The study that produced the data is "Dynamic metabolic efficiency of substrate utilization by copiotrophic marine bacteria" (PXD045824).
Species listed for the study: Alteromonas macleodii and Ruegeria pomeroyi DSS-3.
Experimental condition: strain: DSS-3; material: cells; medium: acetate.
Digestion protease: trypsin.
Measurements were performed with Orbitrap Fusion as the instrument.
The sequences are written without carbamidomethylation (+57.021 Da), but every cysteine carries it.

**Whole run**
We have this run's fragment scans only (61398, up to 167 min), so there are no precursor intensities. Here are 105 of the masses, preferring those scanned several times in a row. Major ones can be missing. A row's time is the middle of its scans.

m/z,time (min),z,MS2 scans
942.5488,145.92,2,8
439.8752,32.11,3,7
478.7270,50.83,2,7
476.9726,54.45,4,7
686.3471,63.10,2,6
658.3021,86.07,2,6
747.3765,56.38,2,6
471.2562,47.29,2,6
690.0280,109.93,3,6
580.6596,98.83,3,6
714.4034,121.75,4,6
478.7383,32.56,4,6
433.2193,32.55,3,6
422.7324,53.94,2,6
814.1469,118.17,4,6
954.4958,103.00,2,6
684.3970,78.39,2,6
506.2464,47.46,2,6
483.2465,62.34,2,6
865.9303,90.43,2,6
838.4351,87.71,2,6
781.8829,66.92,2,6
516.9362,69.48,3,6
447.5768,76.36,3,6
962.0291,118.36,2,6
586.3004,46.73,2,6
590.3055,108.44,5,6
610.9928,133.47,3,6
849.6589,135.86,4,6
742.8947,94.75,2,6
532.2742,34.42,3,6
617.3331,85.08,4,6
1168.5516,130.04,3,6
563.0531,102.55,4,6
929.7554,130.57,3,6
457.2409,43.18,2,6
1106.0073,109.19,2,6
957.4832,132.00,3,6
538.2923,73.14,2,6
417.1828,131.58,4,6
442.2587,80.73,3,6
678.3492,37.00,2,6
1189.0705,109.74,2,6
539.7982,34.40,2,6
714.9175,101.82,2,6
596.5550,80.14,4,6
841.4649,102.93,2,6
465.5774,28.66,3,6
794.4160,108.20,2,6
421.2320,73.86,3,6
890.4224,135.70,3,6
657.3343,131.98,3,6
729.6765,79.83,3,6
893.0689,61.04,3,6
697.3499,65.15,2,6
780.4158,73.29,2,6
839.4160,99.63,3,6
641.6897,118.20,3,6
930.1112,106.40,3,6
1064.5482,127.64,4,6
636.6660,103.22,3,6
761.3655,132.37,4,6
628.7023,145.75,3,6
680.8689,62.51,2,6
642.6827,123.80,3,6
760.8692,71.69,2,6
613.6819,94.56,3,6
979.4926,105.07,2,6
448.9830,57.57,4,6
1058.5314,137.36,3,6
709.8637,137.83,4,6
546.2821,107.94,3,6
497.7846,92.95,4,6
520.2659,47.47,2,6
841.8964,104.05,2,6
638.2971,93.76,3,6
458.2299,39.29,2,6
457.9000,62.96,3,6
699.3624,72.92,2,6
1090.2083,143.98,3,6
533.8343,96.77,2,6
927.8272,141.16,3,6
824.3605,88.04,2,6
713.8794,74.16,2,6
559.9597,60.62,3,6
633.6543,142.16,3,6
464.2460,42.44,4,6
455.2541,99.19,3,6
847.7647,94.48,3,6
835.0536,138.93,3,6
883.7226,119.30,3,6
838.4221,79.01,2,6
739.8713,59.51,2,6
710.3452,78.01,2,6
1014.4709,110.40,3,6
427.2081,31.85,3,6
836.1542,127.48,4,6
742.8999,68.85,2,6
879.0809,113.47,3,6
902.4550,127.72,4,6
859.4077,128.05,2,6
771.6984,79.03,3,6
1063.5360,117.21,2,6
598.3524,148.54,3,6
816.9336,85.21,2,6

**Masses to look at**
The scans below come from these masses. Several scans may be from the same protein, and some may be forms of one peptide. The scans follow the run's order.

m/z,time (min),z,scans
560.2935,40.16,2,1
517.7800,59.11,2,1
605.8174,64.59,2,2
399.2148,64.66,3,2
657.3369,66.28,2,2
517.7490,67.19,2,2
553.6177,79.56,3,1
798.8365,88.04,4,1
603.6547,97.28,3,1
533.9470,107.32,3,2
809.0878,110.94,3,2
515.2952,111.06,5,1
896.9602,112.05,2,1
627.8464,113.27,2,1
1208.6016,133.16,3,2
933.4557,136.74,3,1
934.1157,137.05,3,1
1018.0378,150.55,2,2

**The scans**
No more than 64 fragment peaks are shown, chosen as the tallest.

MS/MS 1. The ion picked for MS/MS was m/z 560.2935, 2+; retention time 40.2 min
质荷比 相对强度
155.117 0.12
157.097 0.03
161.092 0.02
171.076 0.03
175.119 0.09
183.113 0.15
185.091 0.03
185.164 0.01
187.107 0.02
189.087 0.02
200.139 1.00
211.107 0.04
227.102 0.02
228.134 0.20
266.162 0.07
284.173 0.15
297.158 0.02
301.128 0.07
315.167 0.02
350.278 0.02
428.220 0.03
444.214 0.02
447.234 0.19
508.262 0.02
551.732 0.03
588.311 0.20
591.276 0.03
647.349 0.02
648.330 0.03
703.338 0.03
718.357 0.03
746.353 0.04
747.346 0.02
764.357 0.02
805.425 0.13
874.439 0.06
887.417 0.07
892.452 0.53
Peptide candidates:
1. NISGTTVYHK	firm, 99%
Fragment assignments:
y2: 284.173
y3: 447.234
y5: 647.349
y7: 805.425
y8: 892.452
b2: 228.134
b3: 315.167
y2-H2O: 266.162
y8-H2O: 874.439
b2-NH3: 211.107
b3-H2O: 297.158
a2: 200.139
internal YH: 301.128

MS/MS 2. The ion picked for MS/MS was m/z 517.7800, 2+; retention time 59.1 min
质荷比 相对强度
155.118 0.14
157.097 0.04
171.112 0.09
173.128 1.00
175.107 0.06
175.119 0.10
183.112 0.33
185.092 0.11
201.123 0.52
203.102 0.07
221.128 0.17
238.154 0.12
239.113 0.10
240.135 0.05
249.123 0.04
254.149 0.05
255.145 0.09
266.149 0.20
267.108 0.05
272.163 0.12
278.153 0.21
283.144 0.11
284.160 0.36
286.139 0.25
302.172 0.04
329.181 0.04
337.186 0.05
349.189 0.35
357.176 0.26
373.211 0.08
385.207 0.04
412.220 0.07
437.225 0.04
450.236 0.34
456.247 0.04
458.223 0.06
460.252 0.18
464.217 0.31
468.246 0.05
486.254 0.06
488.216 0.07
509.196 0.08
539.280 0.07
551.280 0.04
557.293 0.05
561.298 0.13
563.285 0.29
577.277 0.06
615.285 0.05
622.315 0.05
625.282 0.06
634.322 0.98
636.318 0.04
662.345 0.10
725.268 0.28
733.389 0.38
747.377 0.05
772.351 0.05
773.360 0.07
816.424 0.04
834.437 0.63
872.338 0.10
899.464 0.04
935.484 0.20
Peptide candidates:
1. VTTVAVDAMK	firm, 99%
Fragment assignments:
y2: 278.153
y3: 349.189
y4: 464.217
y5: 563.285
y6: 634.322
y7: 733.389
y8: 834.437
y9: 935.484
y9++: 468.246
b2: 201.123
b3: 302.172
y8-H2O: 816.424
b2-H2O: 183.112
b3-H2O: 284.160
a2: 173.128
internal VA: 171.112
internal TT-CO: 175.107
internal TT-H2O: 185.092
internal TT: 203.102
internal AVD: 286.139
internal AVDA: 357.176
internal VAVD: 385.207
Apparently also in the isolation window: TFTHAGFETTSTPR [z=3] - y1 175.119, b2 249.123, y4 460.252, y5 561.298, b6 615.285, y6 662.345

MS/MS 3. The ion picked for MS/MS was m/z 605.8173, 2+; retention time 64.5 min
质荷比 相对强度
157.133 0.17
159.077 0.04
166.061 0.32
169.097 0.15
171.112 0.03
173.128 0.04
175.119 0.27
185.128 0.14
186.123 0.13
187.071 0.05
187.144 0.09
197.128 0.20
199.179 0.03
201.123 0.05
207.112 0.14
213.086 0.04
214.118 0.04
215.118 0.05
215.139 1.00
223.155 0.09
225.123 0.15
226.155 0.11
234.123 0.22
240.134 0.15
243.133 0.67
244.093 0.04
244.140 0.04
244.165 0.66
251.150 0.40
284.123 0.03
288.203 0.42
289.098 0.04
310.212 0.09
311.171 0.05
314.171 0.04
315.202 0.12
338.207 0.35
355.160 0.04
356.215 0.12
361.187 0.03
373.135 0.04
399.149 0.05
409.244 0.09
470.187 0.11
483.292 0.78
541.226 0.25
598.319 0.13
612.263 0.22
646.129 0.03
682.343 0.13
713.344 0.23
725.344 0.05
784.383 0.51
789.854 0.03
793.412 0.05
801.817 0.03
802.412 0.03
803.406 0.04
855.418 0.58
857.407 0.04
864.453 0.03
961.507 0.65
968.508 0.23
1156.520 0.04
Peptide candidates:
1. ELLAADDPAAPK	firm, 99%
Fragment assignments:
y2: 244.165
y3: 315.202
y5: 483.292
y6: 598.319
y7: 713.344
y8: 784.383
y9: 855.418
y10: 968.508
b2: 243.133
b3: 356.215
y2-H2O: 226.155
b2-H2O: 225.123
b3-H2O: 338.207
b4-H2O: 409.244
a2: 215.139
internal LA-CO: 157.133
internal AD-CO: 159.077
internal PA: 169.097
internal LA: 185.128
internal AD: 187.071
internal DP: 213.086
internal PAA: 240.134
internal DPA: 284.123
internal DPAA: 355.160
internal AADD: 373.135
internal ADDP: 399.149
b2 isotope: 244.140

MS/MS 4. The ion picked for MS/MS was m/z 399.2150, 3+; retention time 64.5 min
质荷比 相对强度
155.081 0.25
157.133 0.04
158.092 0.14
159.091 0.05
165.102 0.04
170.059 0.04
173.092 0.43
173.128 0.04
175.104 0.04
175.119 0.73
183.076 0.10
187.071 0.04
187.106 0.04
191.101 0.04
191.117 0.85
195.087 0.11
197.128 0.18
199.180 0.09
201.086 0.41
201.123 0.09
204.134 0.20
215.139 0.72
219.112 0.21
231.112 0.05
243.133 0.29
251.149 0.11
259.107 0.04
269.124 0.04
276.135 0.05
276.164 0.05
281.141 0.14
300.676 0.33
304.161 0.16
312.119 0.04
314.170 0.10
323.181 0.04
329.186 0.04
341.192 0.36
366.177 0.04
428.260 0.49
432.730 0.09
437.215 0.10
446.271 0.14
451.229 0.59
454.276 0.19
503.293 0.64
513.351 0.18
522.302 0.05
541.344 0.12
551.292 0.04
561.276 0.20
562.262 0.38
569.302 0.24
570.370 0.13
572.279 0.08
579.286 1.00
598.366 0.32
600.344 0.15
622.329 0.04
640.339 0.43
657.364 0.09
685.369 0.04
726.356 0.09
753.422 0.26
Peptide candidates:
1. LEAELADLHGK	firm, 99%
Fragment assignments:
y2: 204.134
y3: 341.192
y4: 454.276
y5: 569.302
y6: 640.339
y7: 753.422
b2: 243.133
b3: 314.170
y2-NH3: 187.106
y3-H2O: 323.181
y5-H2O: 551.292
y6-H2O: 622.329
y8-H2O++: 432.730
a2: 215.139
internal DLH: 366.177
internal ADLH: 437.215

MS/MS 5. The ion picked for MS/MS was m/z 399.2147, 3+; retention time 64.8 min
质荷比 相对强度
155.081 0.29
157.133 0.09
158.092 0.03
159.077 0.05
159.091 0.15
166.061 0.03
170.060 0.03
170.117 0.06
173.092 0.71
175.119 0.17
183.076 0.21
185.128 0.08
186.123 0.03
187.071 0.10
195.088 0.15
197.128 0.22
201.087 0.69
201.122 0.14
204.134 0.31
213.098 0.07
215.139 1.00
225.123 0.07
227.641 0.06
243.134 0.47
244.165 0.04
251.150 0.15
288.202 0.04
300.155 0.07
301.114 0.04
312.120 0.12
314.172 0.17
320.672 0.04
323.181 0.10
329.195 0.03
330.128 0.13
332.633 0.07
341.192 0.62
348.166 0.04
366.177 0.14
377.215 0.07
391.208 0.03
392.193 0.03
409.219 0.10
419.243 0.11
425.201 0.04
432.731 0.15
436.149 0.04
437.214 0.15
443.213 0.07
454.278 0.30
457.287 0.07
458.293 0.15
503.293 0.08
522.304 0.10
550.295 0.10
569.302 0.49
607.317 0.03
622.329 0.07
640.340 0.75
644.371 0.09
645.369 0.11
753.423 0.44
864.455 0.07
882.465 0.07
The same precursor as scan 4 and at about the same time. Recurring here: scan 4's b2, b3, y2, y3, y4, y5, y6 and y7.
Peptide candidates:
1. LEAELADLHGK	firm, 99%
Fragment assignments:
y2: 204.134
y3: 341.192
y4: 454.278
y4++: 227.641
y5: 569.302
y6: 640.340
y6++: 320.672
y7: 753.423
y7++: 377.215
y8: 882.465
b2: 243.134
b3: 314.172
b4: 443.213
y2-H2O: 186.123
y3-H2O: 323.181
y6-H2O: 622.329
y8-H2O: 864.455
y8-H2O++: 432.731
b2-H2O: 225.123
b4-H2O: 425.201
a2: 215.139
internal LA-CO: 157.133
internal AD-CO: 159.077
internal EA-CO: 173.092
internal EA-H2O: 183.076
internal LA: 185.128
internal AD: 187.071
internal HG: 195.088
internal EA: 201.087
internal LH: 251.150
internal LAD: 300.155
internal EAE-H2O: 312.120
internal EAE: 330.128
internal DLH: 366.177
internal ADLH: 437.214

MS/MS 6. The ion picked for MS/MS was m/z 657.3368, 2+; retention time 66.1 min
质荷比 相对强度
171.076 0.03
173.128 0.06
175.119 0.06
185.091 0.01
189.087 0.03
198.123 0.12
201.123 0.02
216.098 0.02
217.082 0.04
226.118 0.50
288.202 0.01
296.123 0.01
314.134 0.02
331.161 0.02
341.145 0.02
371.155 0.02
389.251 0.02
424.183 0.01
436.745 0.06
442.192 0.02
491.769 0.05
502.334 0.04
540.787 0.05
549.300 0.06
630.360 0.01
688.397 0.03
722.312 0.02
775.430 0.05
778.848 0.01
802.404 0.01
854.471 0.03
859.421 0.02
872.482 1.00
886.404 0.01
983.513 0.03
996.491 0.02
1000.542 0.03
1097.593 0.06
Peptide candidates:
1. TDPQPSGELTLR	firm, 99%
Fragment assignments:
y1: 175.119
y2: 288.202
y3: 389.251
y4: 502.334
y6: 688.397
y7: 775.430
y8: 872.482
y8++: 436.745
y9: 1000.542
y10: 1097.593
y10++: 549.300
b2: 217.082
b3: 314.134
b4: 442.192
y8-H2O: 854.471
y9-NH3: 983.513
y9-H2O++: 491.769
y10-NH3++: 540.787
b3-H2O: 296.123
b4-H2O: 424.183
a2: 189.087
internal PS: 185.091
internal PQ-CO: 198.123
internal PQ: 226.118
internal DPQ: 341.145
internal PSGE: 371.155

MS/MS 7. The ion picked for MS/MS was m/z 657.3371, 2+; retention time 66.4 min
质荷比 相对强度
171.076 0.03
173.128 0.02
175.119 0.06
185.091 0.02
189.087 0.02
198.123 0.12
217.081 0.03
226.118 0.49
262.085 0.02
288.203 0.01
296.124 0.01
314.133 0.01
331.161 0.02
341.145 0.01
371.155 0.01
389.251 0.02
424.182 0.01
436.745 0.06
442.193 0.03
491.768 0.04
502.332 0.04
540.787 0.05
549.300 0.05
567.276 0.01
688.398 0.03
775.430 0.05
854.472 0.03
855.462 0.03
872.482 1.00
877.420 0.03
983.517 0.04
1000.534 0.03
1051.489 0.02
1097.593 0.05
The same precursor as scan 6 and at about the same time. Shared peaks include scan 6's y4, y6, y7, y8, y8++, y9, y10 and y10++.
Peptide candidates:
1. TDPQPSGELTLR	firm, 99%
Fragment assignments:
y1: 175.119
y2: 288.203
y3: 389.251
y4: 502.332
y6: 688.398
y7: 775.430
y8: 872.482
y8++: 436.745
y9: 1000.534
y10: 1097.593
y10++: 549.300
b2: 217.081
b3: 314.133
b4: 442.193
y8-H2O: 854.472
y8-NH3: 855.462
y9-NH3: 983.517
y9-H2O++: 491.768
y10-NH3++: 540.787
b3-H2O: 296.124
b4-H2O: 424.182
a2: 189.087
internal PS: 185.091
internal PQ-CO: 198.123
internal PQ: 226.118
internal DPQ: 341.145
internal PSGE: 371.155

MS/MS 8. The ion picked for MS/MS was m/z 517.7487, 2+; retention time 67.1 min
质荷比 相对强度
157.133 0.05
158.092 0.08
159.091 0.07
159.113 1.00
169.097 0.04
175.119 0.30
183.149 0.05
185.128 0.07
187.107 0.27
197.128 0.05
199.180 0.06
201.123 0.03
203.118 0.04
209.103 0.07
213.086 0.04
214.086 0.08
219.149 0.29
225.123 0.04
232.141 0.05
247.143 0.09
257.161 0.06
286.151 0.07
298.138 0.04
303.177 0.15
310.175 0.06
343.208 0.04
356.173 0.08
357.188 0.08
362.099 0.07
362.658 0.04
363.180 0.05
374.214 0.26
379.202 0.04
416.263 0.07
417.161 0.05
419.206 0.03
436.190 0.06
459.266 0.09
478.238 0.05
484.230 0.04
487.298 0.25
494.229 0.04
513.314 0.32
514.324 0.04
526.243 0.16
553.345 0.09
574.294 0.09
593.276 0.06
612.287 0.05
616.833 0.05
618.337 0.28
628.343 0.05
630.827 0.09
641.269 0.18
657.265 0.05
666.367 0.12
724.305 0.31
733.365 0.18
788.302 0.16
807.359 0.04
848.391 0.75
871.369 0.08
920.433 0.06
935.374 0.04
Peptide candidates:
1. SVDDMIAGAR	firm, 99%
Fragment assignments:
y1: 175.119
y3: 303.177
y4: 374.214
y5: 487.298
y6: 618.337
y7: 733.365
y8: 848.391
b2: 187.107
b4: 417.161
y1-NH3: 158.092
y3-NH3: 286.151
y4-NH3: 357.188
b2-H2O: 169.097
a2: 159.113
internal IA-CO: 157.133
internal IA: 185.128
internal DDM: 362.099
Apparently also in the isolation window: VFM(ox)DYMGR [z=2] - y2 232.141, b2 247.143, y3 363.180, y4 526.243, y5 641.269, y6 788.302, y7 935.374

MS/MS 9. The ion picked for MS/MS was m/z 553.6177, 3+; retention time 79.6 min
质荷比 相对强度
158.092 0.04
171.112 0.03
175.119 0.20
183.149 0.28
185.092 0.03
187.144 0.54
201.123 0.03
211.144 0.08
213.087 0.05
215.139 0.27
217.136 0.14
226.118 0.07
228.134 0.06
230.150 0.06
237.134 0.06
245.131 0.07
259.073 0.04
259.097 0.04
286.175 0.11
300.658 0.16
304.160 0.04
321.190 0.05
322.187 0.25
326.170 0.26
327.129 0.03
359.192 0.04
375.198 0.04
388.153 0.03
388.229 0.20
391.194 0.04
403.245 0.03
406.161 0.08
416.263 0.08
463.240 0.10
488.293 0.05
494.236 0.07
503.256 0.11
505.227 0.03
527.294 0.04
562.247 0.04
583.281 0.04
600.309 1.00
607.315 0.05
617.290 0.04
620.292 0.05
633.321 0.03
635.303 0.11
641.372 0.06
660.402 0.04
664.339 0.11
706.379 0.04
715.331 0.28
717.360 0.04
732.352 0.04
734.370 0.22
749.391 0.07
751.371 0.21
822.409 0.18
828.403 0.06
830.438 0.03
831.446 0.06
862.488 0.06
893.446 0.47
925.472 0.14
Peptide candidates:
1. TKEEFVPIDPDNVR	firm, 99%
Fragment assignments:
y1: 175.119
y3: 388.229
y4: 503.256
y5: 600.309
y5++: 300.658
y6: 715.331
y8: 925.472
y8++: 463.240
b2: 230.150
b3: 359.192
b5: 635.303
b6: 734.370
y1-NH3: 158.092
y5-NH3: 583.281
b5-H2O: 617.290
a6: 706.379
internal PID: 326.170
internal PDN: 327.129
internal EEF: 406.161
internal EEFV: 505.227
Apparently also in the isolation window: TLAASGIGDFR [z=2] - b2 215.139, b3 286.175, y2 322.187, y4 494.236, y5 607.315, y6 664.339, y7 751.371, y8 822.409, y9 893.446

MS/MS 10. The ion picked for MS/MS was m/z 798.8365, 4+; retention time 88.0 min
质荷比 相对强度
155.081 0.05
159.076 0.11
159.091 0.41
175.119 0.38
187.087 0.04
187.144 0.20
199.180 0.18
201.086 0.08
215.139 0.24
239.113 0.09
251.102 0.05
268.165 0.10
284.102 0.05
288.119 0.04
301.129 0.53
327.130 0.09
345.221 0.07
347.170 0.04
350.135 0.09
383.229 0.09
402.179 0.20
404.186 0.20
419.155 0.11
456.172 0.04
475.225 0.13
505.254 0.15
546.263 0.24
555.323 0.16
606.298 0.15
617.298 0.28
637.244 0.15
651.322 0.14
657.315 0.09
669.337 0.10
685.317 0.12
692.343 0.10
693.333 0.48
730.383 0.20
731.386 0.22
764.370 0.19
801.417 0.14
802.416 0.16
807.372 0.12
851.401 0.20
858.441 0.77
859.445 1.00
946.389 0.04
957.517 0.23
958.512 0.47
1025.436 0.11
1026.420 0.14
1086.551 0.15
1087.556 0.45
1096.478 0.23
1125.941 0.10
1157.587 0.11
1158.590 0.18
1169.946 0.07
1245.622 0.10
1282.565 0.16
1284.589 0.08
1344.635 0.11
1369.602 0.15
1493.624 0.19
Peptide candidates:
1. YHTPGLWANTCCTHPDWDESASTCAVR	firm, 99%
Fragment assignments:
y1: 175.119
y3: 345.221
y4: 505.254
y5: 606.298
y6: 693.333
y6++: 347.170
y7: 764.370
y8: 851.401
y13: 1493.624
y16++: 946.389
b2: 301.129
b3: 402.179
b6: 669.337
b6-H2O: 651.322
internal PGL: 268.165
internal ESA: 288.119
W immonium: 159.091
Apparently also in the isolation window: ADYSAEVGALAAAGGDR [z=2] - b3 350.135, y4 404.186, y5 475.225, y6 546.263, y7 617.298, b6 637.244, y8 730.383, y9 801.417, y10 858.441, y12 1086.551, y13 1157.587

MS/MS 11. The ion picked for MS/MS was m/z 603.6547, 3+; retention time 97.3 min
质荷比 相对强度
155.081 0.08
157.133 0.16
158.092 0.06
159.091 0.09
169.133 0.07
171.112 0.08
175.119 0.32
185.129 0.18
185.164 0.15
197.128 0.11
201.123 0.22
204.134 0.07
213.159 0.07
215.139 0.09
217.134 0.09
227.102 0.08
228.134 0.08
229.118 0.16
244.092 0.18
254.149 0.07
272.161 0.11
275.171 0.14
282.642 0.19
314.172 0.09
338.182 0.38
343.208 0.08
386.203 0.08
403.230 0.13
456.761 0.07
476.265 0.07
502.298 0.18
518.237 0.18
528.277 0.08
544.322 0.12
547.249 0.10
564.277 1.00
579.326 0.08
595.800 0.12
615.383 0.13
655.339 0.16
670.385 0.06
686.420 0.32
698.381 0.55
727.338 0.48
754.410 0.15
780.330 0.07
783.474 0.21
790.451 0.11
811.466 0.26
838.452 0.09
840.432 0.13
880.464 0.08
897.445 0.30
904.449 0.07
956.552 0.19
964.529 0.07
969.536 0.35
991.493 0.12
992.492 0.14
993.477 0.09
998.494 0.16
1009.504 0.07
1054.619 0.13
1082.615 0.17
Peptide candidates:
1. LREELGITGLYPEYR	firm, 99%
Fragment assignments:
y1: 175.119
y2: 338.182
y4: 564.277
y4++: 282.642
y5: 727.338
y7: 897.445
y8: 998.494
b4: 528.277
b6: 698.381
b7: 811.466
b8++: 456.761
b9: 969.536
b10: 1082.615
y1-NH3: 158.092
y4-NH3: 547.249
b9-H2O++: 476.265
a6: 670.385
a7: 783.474
a10: 1054.619
internal LG: 171.112
internal IT-H2O: 197.128
internal IT: 215.139
internal PE: 227.102
internal GIT-H2O: 254.149
internal GIT: 272.161
Apparently also in the isolation window: AAVQEGVVVGGGVALVQAGK [z=3] - y2 204.134, y3 275.171, y4 403.230, y5 502.298, y6 615.383, b7 655.339, y7 686.420, b8 754.410, y11 956.552

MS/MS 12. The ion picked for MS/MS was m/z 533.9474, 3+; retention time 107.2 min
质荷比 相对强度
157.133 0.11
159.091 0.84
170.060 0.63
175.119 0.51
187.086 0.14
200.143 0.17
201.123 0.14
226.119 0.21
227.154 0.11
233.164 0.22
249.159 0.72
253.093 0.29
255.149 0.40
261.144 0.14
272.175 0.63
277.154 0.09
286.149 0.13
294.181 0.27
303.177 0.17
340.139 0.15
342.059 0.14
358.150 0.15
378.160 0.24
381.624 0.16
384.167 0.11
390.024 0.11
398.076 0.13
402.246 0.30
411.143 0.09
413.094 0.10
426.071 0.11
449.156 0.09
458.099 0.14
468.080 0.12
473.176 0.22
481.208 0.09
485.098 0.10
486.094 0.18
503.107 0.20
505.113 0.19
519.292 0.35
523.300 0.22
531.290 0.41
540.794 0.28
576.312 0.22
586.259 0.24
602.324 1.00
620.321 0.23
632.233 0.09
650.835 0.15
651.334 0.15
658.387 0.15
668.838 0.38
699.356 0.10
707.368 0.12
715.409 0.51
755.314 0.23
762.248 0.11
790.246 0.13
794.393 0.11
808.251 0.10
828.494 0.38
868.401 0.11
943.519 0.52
Peptide candidates:
1. WIGYHDLLAEVQR	firm, 99%
Fragment assignments:
y1: 175.119
y2: 303.177
y3: 402.246
y4: 531.290
y5: 602.324
y6: 715.409
y7: 828.494
y8: 943.519
y9++: 540.794
y11++: 650.835
y2-NH3: 286.149
a2: 272.175
internal GYH: 358.150
internal GYHD: 473.176
W immonium: 159.091
y11++ isotope: 651.334

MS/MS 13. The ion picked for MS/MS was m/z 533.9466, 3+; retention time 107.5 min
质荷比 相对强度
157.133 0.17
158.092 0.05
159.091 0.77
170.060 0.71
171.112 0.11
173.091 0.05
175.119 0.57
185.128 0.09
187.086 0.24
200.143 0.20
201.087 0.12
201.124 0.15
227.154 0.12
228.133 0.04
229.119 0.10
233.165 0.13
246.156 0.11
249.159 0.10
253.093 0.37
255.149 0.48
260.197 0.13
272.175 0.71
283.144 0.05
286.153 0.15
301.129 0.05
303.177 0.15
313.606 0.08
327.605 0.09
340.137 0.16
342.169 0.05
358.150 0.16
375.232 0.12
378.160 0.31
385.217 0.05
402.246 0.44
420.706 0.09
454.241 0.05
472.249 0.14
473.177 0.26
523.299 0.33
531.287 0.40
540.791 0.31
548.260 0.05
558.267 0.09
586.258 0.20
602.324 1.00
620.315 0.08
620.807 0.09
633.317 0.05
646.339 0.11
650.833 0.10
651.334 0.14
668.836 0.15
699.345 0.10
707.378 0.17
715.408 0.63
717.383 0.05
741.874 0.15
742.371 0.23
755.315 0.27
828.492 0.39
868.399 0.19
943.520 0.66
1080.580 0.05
The same precursor as scan 12 and at about the same time. Shared peaks include that scan's y3, y4, y5, y6, y7, y8, y9++ and y11++.
Peptide candidates:
1. WIGYHDLLAEVQR	firm, 99%
Fragment assignments:
y1: 175.119
y2: 303.177
y3: 402.246
y4: 531.287
y5: 602.324
y6: 715.408
y7: 828.492
y8: 943.520
y9: 1080.580
y9++: 540.791
y11++: 650.833
y12++: 707.378
y1-NH3: 158.092
y2-NH3: 286.153
y3-NH3: 385.217
a2: 272.175
internal LA-CO: 157.133
internal IG: 171.112
internal AE-CO: 173.091
internal LA: 185.128
internal AE: 201.087
internal DL-CO: 201.124
internal VQ: 228.133
internal DL: 229.119
internal HD: 253.093
internal YH: 301.129
internal GYH: 358.150
internal GYHD: 473.177
W immonium: 159.091
y11++ isotope: 651.334

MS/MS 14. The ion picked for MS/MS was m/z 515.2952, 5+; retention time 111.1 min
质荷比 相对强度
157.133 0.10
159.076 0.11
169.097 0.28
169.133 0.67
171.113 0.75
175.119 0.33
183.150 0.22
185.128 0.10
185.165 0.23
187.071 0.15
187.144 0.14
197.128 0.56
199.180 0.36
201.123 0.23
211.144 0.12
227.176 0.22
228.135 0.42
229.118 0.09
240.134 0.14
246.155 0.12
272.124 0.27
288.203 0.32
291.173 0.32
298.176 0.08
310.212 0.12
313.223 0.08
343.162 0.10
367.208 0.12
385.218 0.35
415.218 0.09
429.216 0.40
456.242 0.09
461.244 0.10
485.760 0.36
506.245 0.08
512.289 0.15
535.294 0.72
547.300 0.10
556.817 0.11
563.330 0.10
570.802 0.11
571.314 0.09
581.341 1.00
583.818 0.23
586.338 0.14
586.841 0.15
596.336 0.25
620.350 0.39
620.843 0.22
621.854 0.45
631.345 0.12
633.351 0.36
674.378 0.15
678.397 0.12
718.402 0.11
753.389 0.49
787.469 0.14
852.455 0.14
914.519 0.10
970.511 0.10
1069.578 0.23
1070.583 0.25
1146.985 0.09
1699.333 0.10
Peptide candidates:
1. GLGLPLIDHGSHIVPVIVGDPVHTK as its M+2 isotope	good, 90%
Fragment assignments:
y3: 385.218
y5: 581.341
y5++: 291.173
y7: 753.389
y8: 852.455
b2: 171.113
b3: 228.135
y3-H2O: 367.208
y5-H2O: 563.330
y12-H2O++: 621.854
y13-H2O++: 678.397
internal VGD: 272.124
internal IVP: 310.212

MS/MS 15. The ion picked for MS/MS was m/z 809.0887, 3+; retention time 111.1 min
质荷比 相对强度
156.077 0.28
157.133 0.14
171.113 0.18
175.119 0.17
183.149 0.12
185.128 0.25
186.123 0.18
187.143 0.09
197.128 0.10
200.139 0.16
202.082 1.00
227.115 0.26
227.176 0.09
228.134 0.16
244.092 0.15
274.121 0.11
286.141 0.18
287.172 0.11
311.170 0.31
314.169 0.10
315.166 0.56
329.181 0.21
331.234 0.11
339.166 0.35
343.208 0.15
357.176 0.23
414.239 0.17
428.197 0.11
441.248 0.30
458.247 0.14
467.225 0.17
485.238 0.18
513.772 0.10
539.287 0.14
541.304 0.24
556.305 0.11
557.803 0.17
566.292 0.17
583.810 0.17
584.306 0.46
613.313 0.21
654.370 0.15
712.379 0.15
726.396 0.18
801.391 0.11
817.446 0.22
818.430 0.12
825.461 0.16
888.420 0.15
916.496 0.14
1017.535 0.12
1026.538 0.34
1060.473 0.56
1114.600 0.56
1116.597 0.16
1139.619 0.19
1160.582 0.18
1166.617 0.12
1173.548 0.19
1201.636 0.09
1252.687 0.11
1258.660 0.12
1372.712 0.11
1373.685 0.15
Peptide candidates:
1. EGGIQVPSATINGSPTVDELEALK	firm, 99%
Fragment assignments:
y3: 331.234
y7: 817.446
y8: 916.496
y9: 1017.535
y10: 1114.600
y10++: 557.803
y11: 1201.636
y12: 1258.660
y13: 1372.712
b3: 244.092
b4: 357.176
b5: 485.238
b6: 584.306
y20-NH3++: 1026.538
y23-H2O++: 1139.619
b4-H2O: 339.166
b5-H2O: 467.225
b6-H2O: 566.292
a4: 329.181
a6: 556.305
internal GGI: 228.134
internal SPT: 286.141
internal LEA: 314.169

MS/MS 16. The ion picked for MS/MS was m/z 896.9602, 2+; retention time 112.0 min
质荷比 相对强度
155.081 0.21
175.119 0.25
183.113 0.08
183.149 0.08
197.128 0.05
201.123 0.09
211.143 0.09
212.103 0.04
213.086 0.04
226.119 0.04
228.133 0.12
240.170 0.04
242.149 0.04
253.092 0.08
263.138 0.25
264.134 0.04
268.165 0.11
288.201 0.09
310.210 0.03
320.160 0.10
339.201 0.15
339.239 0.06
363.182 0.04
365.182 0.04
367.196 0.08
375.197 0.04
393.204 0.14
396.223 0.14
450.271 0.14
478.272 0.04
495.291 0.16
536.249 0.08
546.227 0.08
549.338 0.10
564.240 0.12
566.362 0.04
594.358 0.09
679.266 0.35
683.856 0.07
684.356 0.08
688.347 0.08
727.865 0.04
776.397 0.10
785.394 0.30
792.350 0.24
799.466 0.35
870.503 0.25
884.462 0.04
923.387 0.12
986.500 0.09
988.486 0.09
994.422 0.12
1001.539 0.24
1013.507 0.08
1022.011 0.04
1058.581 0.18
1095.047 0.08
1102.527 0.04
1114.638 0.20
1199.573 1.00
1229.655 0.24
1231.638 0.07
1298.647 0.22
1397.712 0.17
Peptide candidates:
1. GPLQVVPNPDEVMEIR	good, 90%
Fragment assignments:
y1: 175.119
y2: 288.201
y6: 776.397
y8: 988.486
y9: 1102.527
y10: 1199.573
y11: 1298.647
y12: 1397.712
b2: 155.081
b3: 268.165
b4: 396.223
b5: 495.291
b6: 594.358
b5-NH3: 478.272
a3: 240.170
a6: 566.362
internal PLQ: 339.201

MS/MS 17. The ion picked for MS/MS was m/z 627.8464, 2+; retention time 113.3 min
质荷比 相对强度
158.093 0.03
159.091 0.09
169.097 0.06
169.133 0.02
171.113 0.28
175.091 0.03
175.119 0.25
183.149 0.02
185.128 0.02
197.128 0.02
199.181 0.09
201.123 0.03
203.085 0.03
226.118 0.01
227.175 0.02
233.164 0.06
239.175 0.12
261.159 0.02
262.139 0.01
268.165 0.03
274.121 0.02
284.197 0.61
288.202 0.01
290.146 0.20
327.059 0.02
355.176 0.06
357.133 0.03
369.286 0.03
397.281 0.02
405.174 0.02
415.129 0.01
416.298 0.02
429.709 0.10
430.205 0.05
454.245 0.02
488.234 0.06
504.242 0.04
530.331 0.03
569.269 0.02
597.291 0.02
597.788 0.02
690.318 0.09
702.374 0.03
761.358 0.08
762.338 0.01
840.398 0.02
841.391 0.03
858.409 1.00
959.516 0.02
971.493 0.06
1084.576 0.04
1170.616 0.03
Peptide candidates:
1. GILIPAWVDDR	firm, 99%
Fragment assignments:
y1: 175.119
y2: 290.146
y3: 405.174
y4: 504.242
y5: 690.318
y6: 761.358
y7: 858.409
y7++: 429.709
y8: 971.493
y9: 1084.576
b2: 171.113
b3: 284.197
b4: 397.281
y1-NH3: 158.093
y7-H2O: 840.398
y7-NH3: 841.391
a4: 369.286
internal PA: 169.097
internal IL-CO: 199.181
internal IL: 227.175
internal PAW: 355.176
internal PAWV: 454.245
internal PAWVD: 569.269
W immonium: 159.091

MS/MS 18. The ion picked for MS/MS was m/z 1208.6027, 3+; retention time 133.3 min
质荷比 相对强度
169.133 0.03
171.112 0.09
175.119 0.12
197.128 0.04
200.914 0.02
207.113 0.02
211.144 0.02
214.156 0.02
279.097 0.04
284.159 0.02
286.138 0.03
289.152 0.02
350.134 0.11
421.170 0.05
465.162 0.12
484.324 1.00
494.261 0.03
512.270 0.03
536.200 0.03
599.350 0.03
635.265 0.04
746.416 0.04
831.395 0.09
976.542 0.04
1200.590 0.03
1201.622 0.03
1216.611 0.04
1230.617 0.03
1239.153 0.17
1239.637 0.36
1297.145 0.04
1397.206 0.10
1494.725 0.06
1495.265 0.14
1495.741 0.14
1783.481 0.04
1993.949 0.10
Peptide candidates: not identified

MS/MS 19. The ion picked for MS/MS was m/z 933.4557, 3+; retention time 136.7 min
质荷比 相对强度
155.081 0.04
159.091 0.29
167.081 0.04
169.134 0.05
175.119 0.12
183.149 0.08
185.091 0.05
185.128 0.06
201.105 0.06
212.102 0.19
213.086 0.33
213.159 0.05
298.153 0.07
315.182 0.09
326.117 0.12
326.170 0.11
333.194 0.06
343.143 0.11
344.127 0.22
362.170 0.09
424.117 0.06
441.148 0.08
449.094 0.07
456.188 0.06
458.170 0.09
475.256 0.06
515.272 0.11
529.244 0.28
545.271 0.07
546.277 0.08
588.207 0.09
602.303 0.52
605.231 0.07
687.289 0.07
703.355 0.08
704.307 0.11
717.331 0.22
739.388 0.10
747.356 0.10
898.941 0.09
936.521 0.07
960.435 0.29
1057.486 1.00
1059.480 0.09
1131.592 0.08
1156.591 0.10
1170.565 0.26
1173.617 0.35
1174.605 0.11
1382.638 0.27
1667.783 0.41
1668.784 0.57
Peptide candidates:
1. NPMDFVLWKPSTPDLPGWDSPWGR	good, 90%
Fragment assignments:
y1: 175.119
y4: 515.272
y5: 602.303
y6: 717.331
y8: 960.435
y9: 1057.486
y9++: 529.244
y10: 1170.565
y12: 1382.638
y15: 1667.783
b2: 212.102
b3: 343.143
b4: 458.170
b5: 605.231
b6: 704.307
b3-NH3: 326.117
b4-NH3: 441.148
b5-NH3: 588.207
internal PG: 155.081
internal PS-H2O: 167.081
internal PS: 185.091
internal PD: 213.086
internal VL: 213.159
internal WK: 315.182
internal PDL: 326.170
internal PMD: 344.127
internal DFV: 362.170
internal PGWD: 456.188
internal DFVL: 475.256
W immonium: 159.091
y15 isotope: 1668.784

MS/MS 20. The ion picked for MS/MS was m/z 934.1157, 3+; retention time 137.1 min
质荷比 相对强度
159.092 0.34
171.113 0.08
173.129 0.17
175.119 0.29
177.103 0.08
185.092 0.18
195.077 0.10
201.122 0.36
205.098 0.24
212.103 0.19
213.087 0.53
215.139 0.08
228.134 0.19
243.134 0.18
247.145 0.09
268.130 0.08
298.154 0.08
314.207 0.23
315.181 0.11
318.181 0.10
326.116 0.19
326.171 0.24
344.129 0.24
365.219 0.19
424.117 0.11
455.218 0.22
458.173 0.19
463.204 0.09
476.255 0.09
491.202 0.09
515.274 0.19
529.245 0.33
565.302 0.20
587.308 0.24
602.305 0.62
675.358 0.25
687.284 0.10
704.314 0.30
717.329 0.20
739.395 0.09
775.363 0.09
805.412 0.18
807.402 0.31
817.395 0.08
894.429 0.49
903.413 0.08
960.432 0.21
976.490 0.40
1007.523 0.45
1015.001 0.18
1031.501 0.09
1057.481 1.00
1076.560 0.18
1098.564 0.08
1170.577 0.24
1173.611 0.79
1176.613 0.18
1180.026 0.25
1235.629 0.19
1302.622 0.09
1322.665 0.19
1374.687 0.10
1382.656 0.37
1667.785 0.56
Peptide candidates:
1. NPMDFVLWKPSTPDLPGWDSPWGR as its M+2 isotope	firm, 99%
Fragment assignments:
y1: 175.119
y4: 515.274
y5: 602.305
y6: 717.329
y7: 903.413
y8: 960.432
y9: 1057.481
y9++: 529.245
y10: 1170.577
y12: 1382.656
y15: 1667.785
b2: 212.103
b4: 458.173
b6: 704.314
b7: 817.395
b2-NH3: 195.077
b3-NH3: 326.116
b6-NH3: 687.284
internal PDL: 326.171
internal PMD: 344.129
W immonium: 159.092

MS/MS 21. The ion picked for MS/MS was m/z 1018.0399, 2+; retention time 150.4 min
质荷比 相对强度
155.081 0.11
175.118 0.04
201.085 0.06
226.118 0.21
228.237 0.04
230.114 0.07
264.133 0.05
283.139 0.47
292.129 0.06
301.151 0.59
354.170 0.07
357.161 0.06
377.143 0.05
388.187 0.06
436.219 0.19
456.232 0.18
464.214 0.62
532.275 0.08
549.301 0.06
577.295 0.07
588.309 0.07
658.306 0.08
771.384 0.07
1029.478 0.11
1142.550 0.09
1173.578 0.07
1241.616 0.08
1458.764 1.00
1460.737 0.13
Peptide candidates:
1. ATQYIPQMVAMIEELVAK	tentative, 60%
2. other	tentative, 40%
Fragment assignments:
y13: 1458.764
b3: 301.151
b4: 464.214
b5: 577.295
b2-H2O: 155.081
b3-H2O: 283.139
a4: 436.219
a5: 549.301
internal PQ: 226.118
internal TQ: 230.114
internal QY-CO: 264.133
internal QY: 292.129
internal PQM: 357.161
internal PQMVAM: 658.306

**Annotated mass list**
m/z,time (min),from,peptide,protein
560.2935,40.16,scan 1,NISGTTVYHK,hemA-1
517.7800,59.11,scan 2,VTTVAVDAMK,Thioesterase family protein (Q5LWA2)
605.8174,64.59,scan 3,ELLAADDPAAPK,hemA-1
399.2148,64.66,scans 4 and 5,LEAELADLHGK,hemA-1
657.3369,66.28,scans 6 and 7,TDPQPSGELTLR,Thioesterase family protein (Q5LWA2)
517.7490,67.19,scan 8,SVDDMIAGAR,cysS
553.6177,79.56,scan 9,TKEEFVPIDPDNVR,cysS
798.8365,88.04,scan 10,YHTPGLWANTCCTHPDWDESASTCAVR,idi
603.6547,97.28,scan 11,LREELGITGLYPEYR,idi
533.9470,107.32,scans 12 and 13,WIGYHDLLAEVQR,idi
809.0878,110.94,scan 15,EGGIQVPSATINGSPTVDELEALK,cysS
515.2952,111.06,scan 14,GLGLPLIDHGSHIVPVIVGDPVHTK as its M+2 isotope,hemA-1
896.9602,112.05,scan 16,GPLQVVPNPDEVMEIR,idi
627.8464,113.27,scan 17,GILIPAWVDDR,idi
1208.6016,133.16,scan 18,unknown,-
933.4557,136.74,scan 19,NPMDFVLWKPSTPDLPGWDSPWGR,cysS
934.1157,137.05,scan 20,NPMDFVLWKPSTPDLPGWDSPWGR as its M+2 isotope,cysS
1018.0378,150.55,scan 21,ATQYIPQMVAMIEELVAK (uncertain),"cysS, if the peptide is right"

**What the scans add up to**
- Scans 1, 3, 4, 5 and 14: 4 peptides of 5-aminolevulinate synthase (hemA-1, Q5LQ97). These scans cover residues 85-94, 96-106, 169-180 and 318-342 of its 407 residues.
- Scans 2, 6 and 7: 2 peptides of Thioesterase family protein (SPO0440, Q5LWA2). These scans cover residues 2-13 and 52-61 of its 130 residues.
- Scans 8, 9, 15, 19 and 20: 4 peptides of Cysteine--tRNA ligase (cysS, Q5LRJ6). These scans cover residues 13-26, 163-172, 181-204 and 442-465 of its 465 residues. Scan 21 may belong here too.
- Scans 10, 11, 12, 13, 16 and 17: 5 peptides of Isopentenyl-diphosphate Delta-isomerase (idi, Q5LWT6). These scans cover residues 2-12, 51-77, 79-93 and 121-149 of its 180 residues.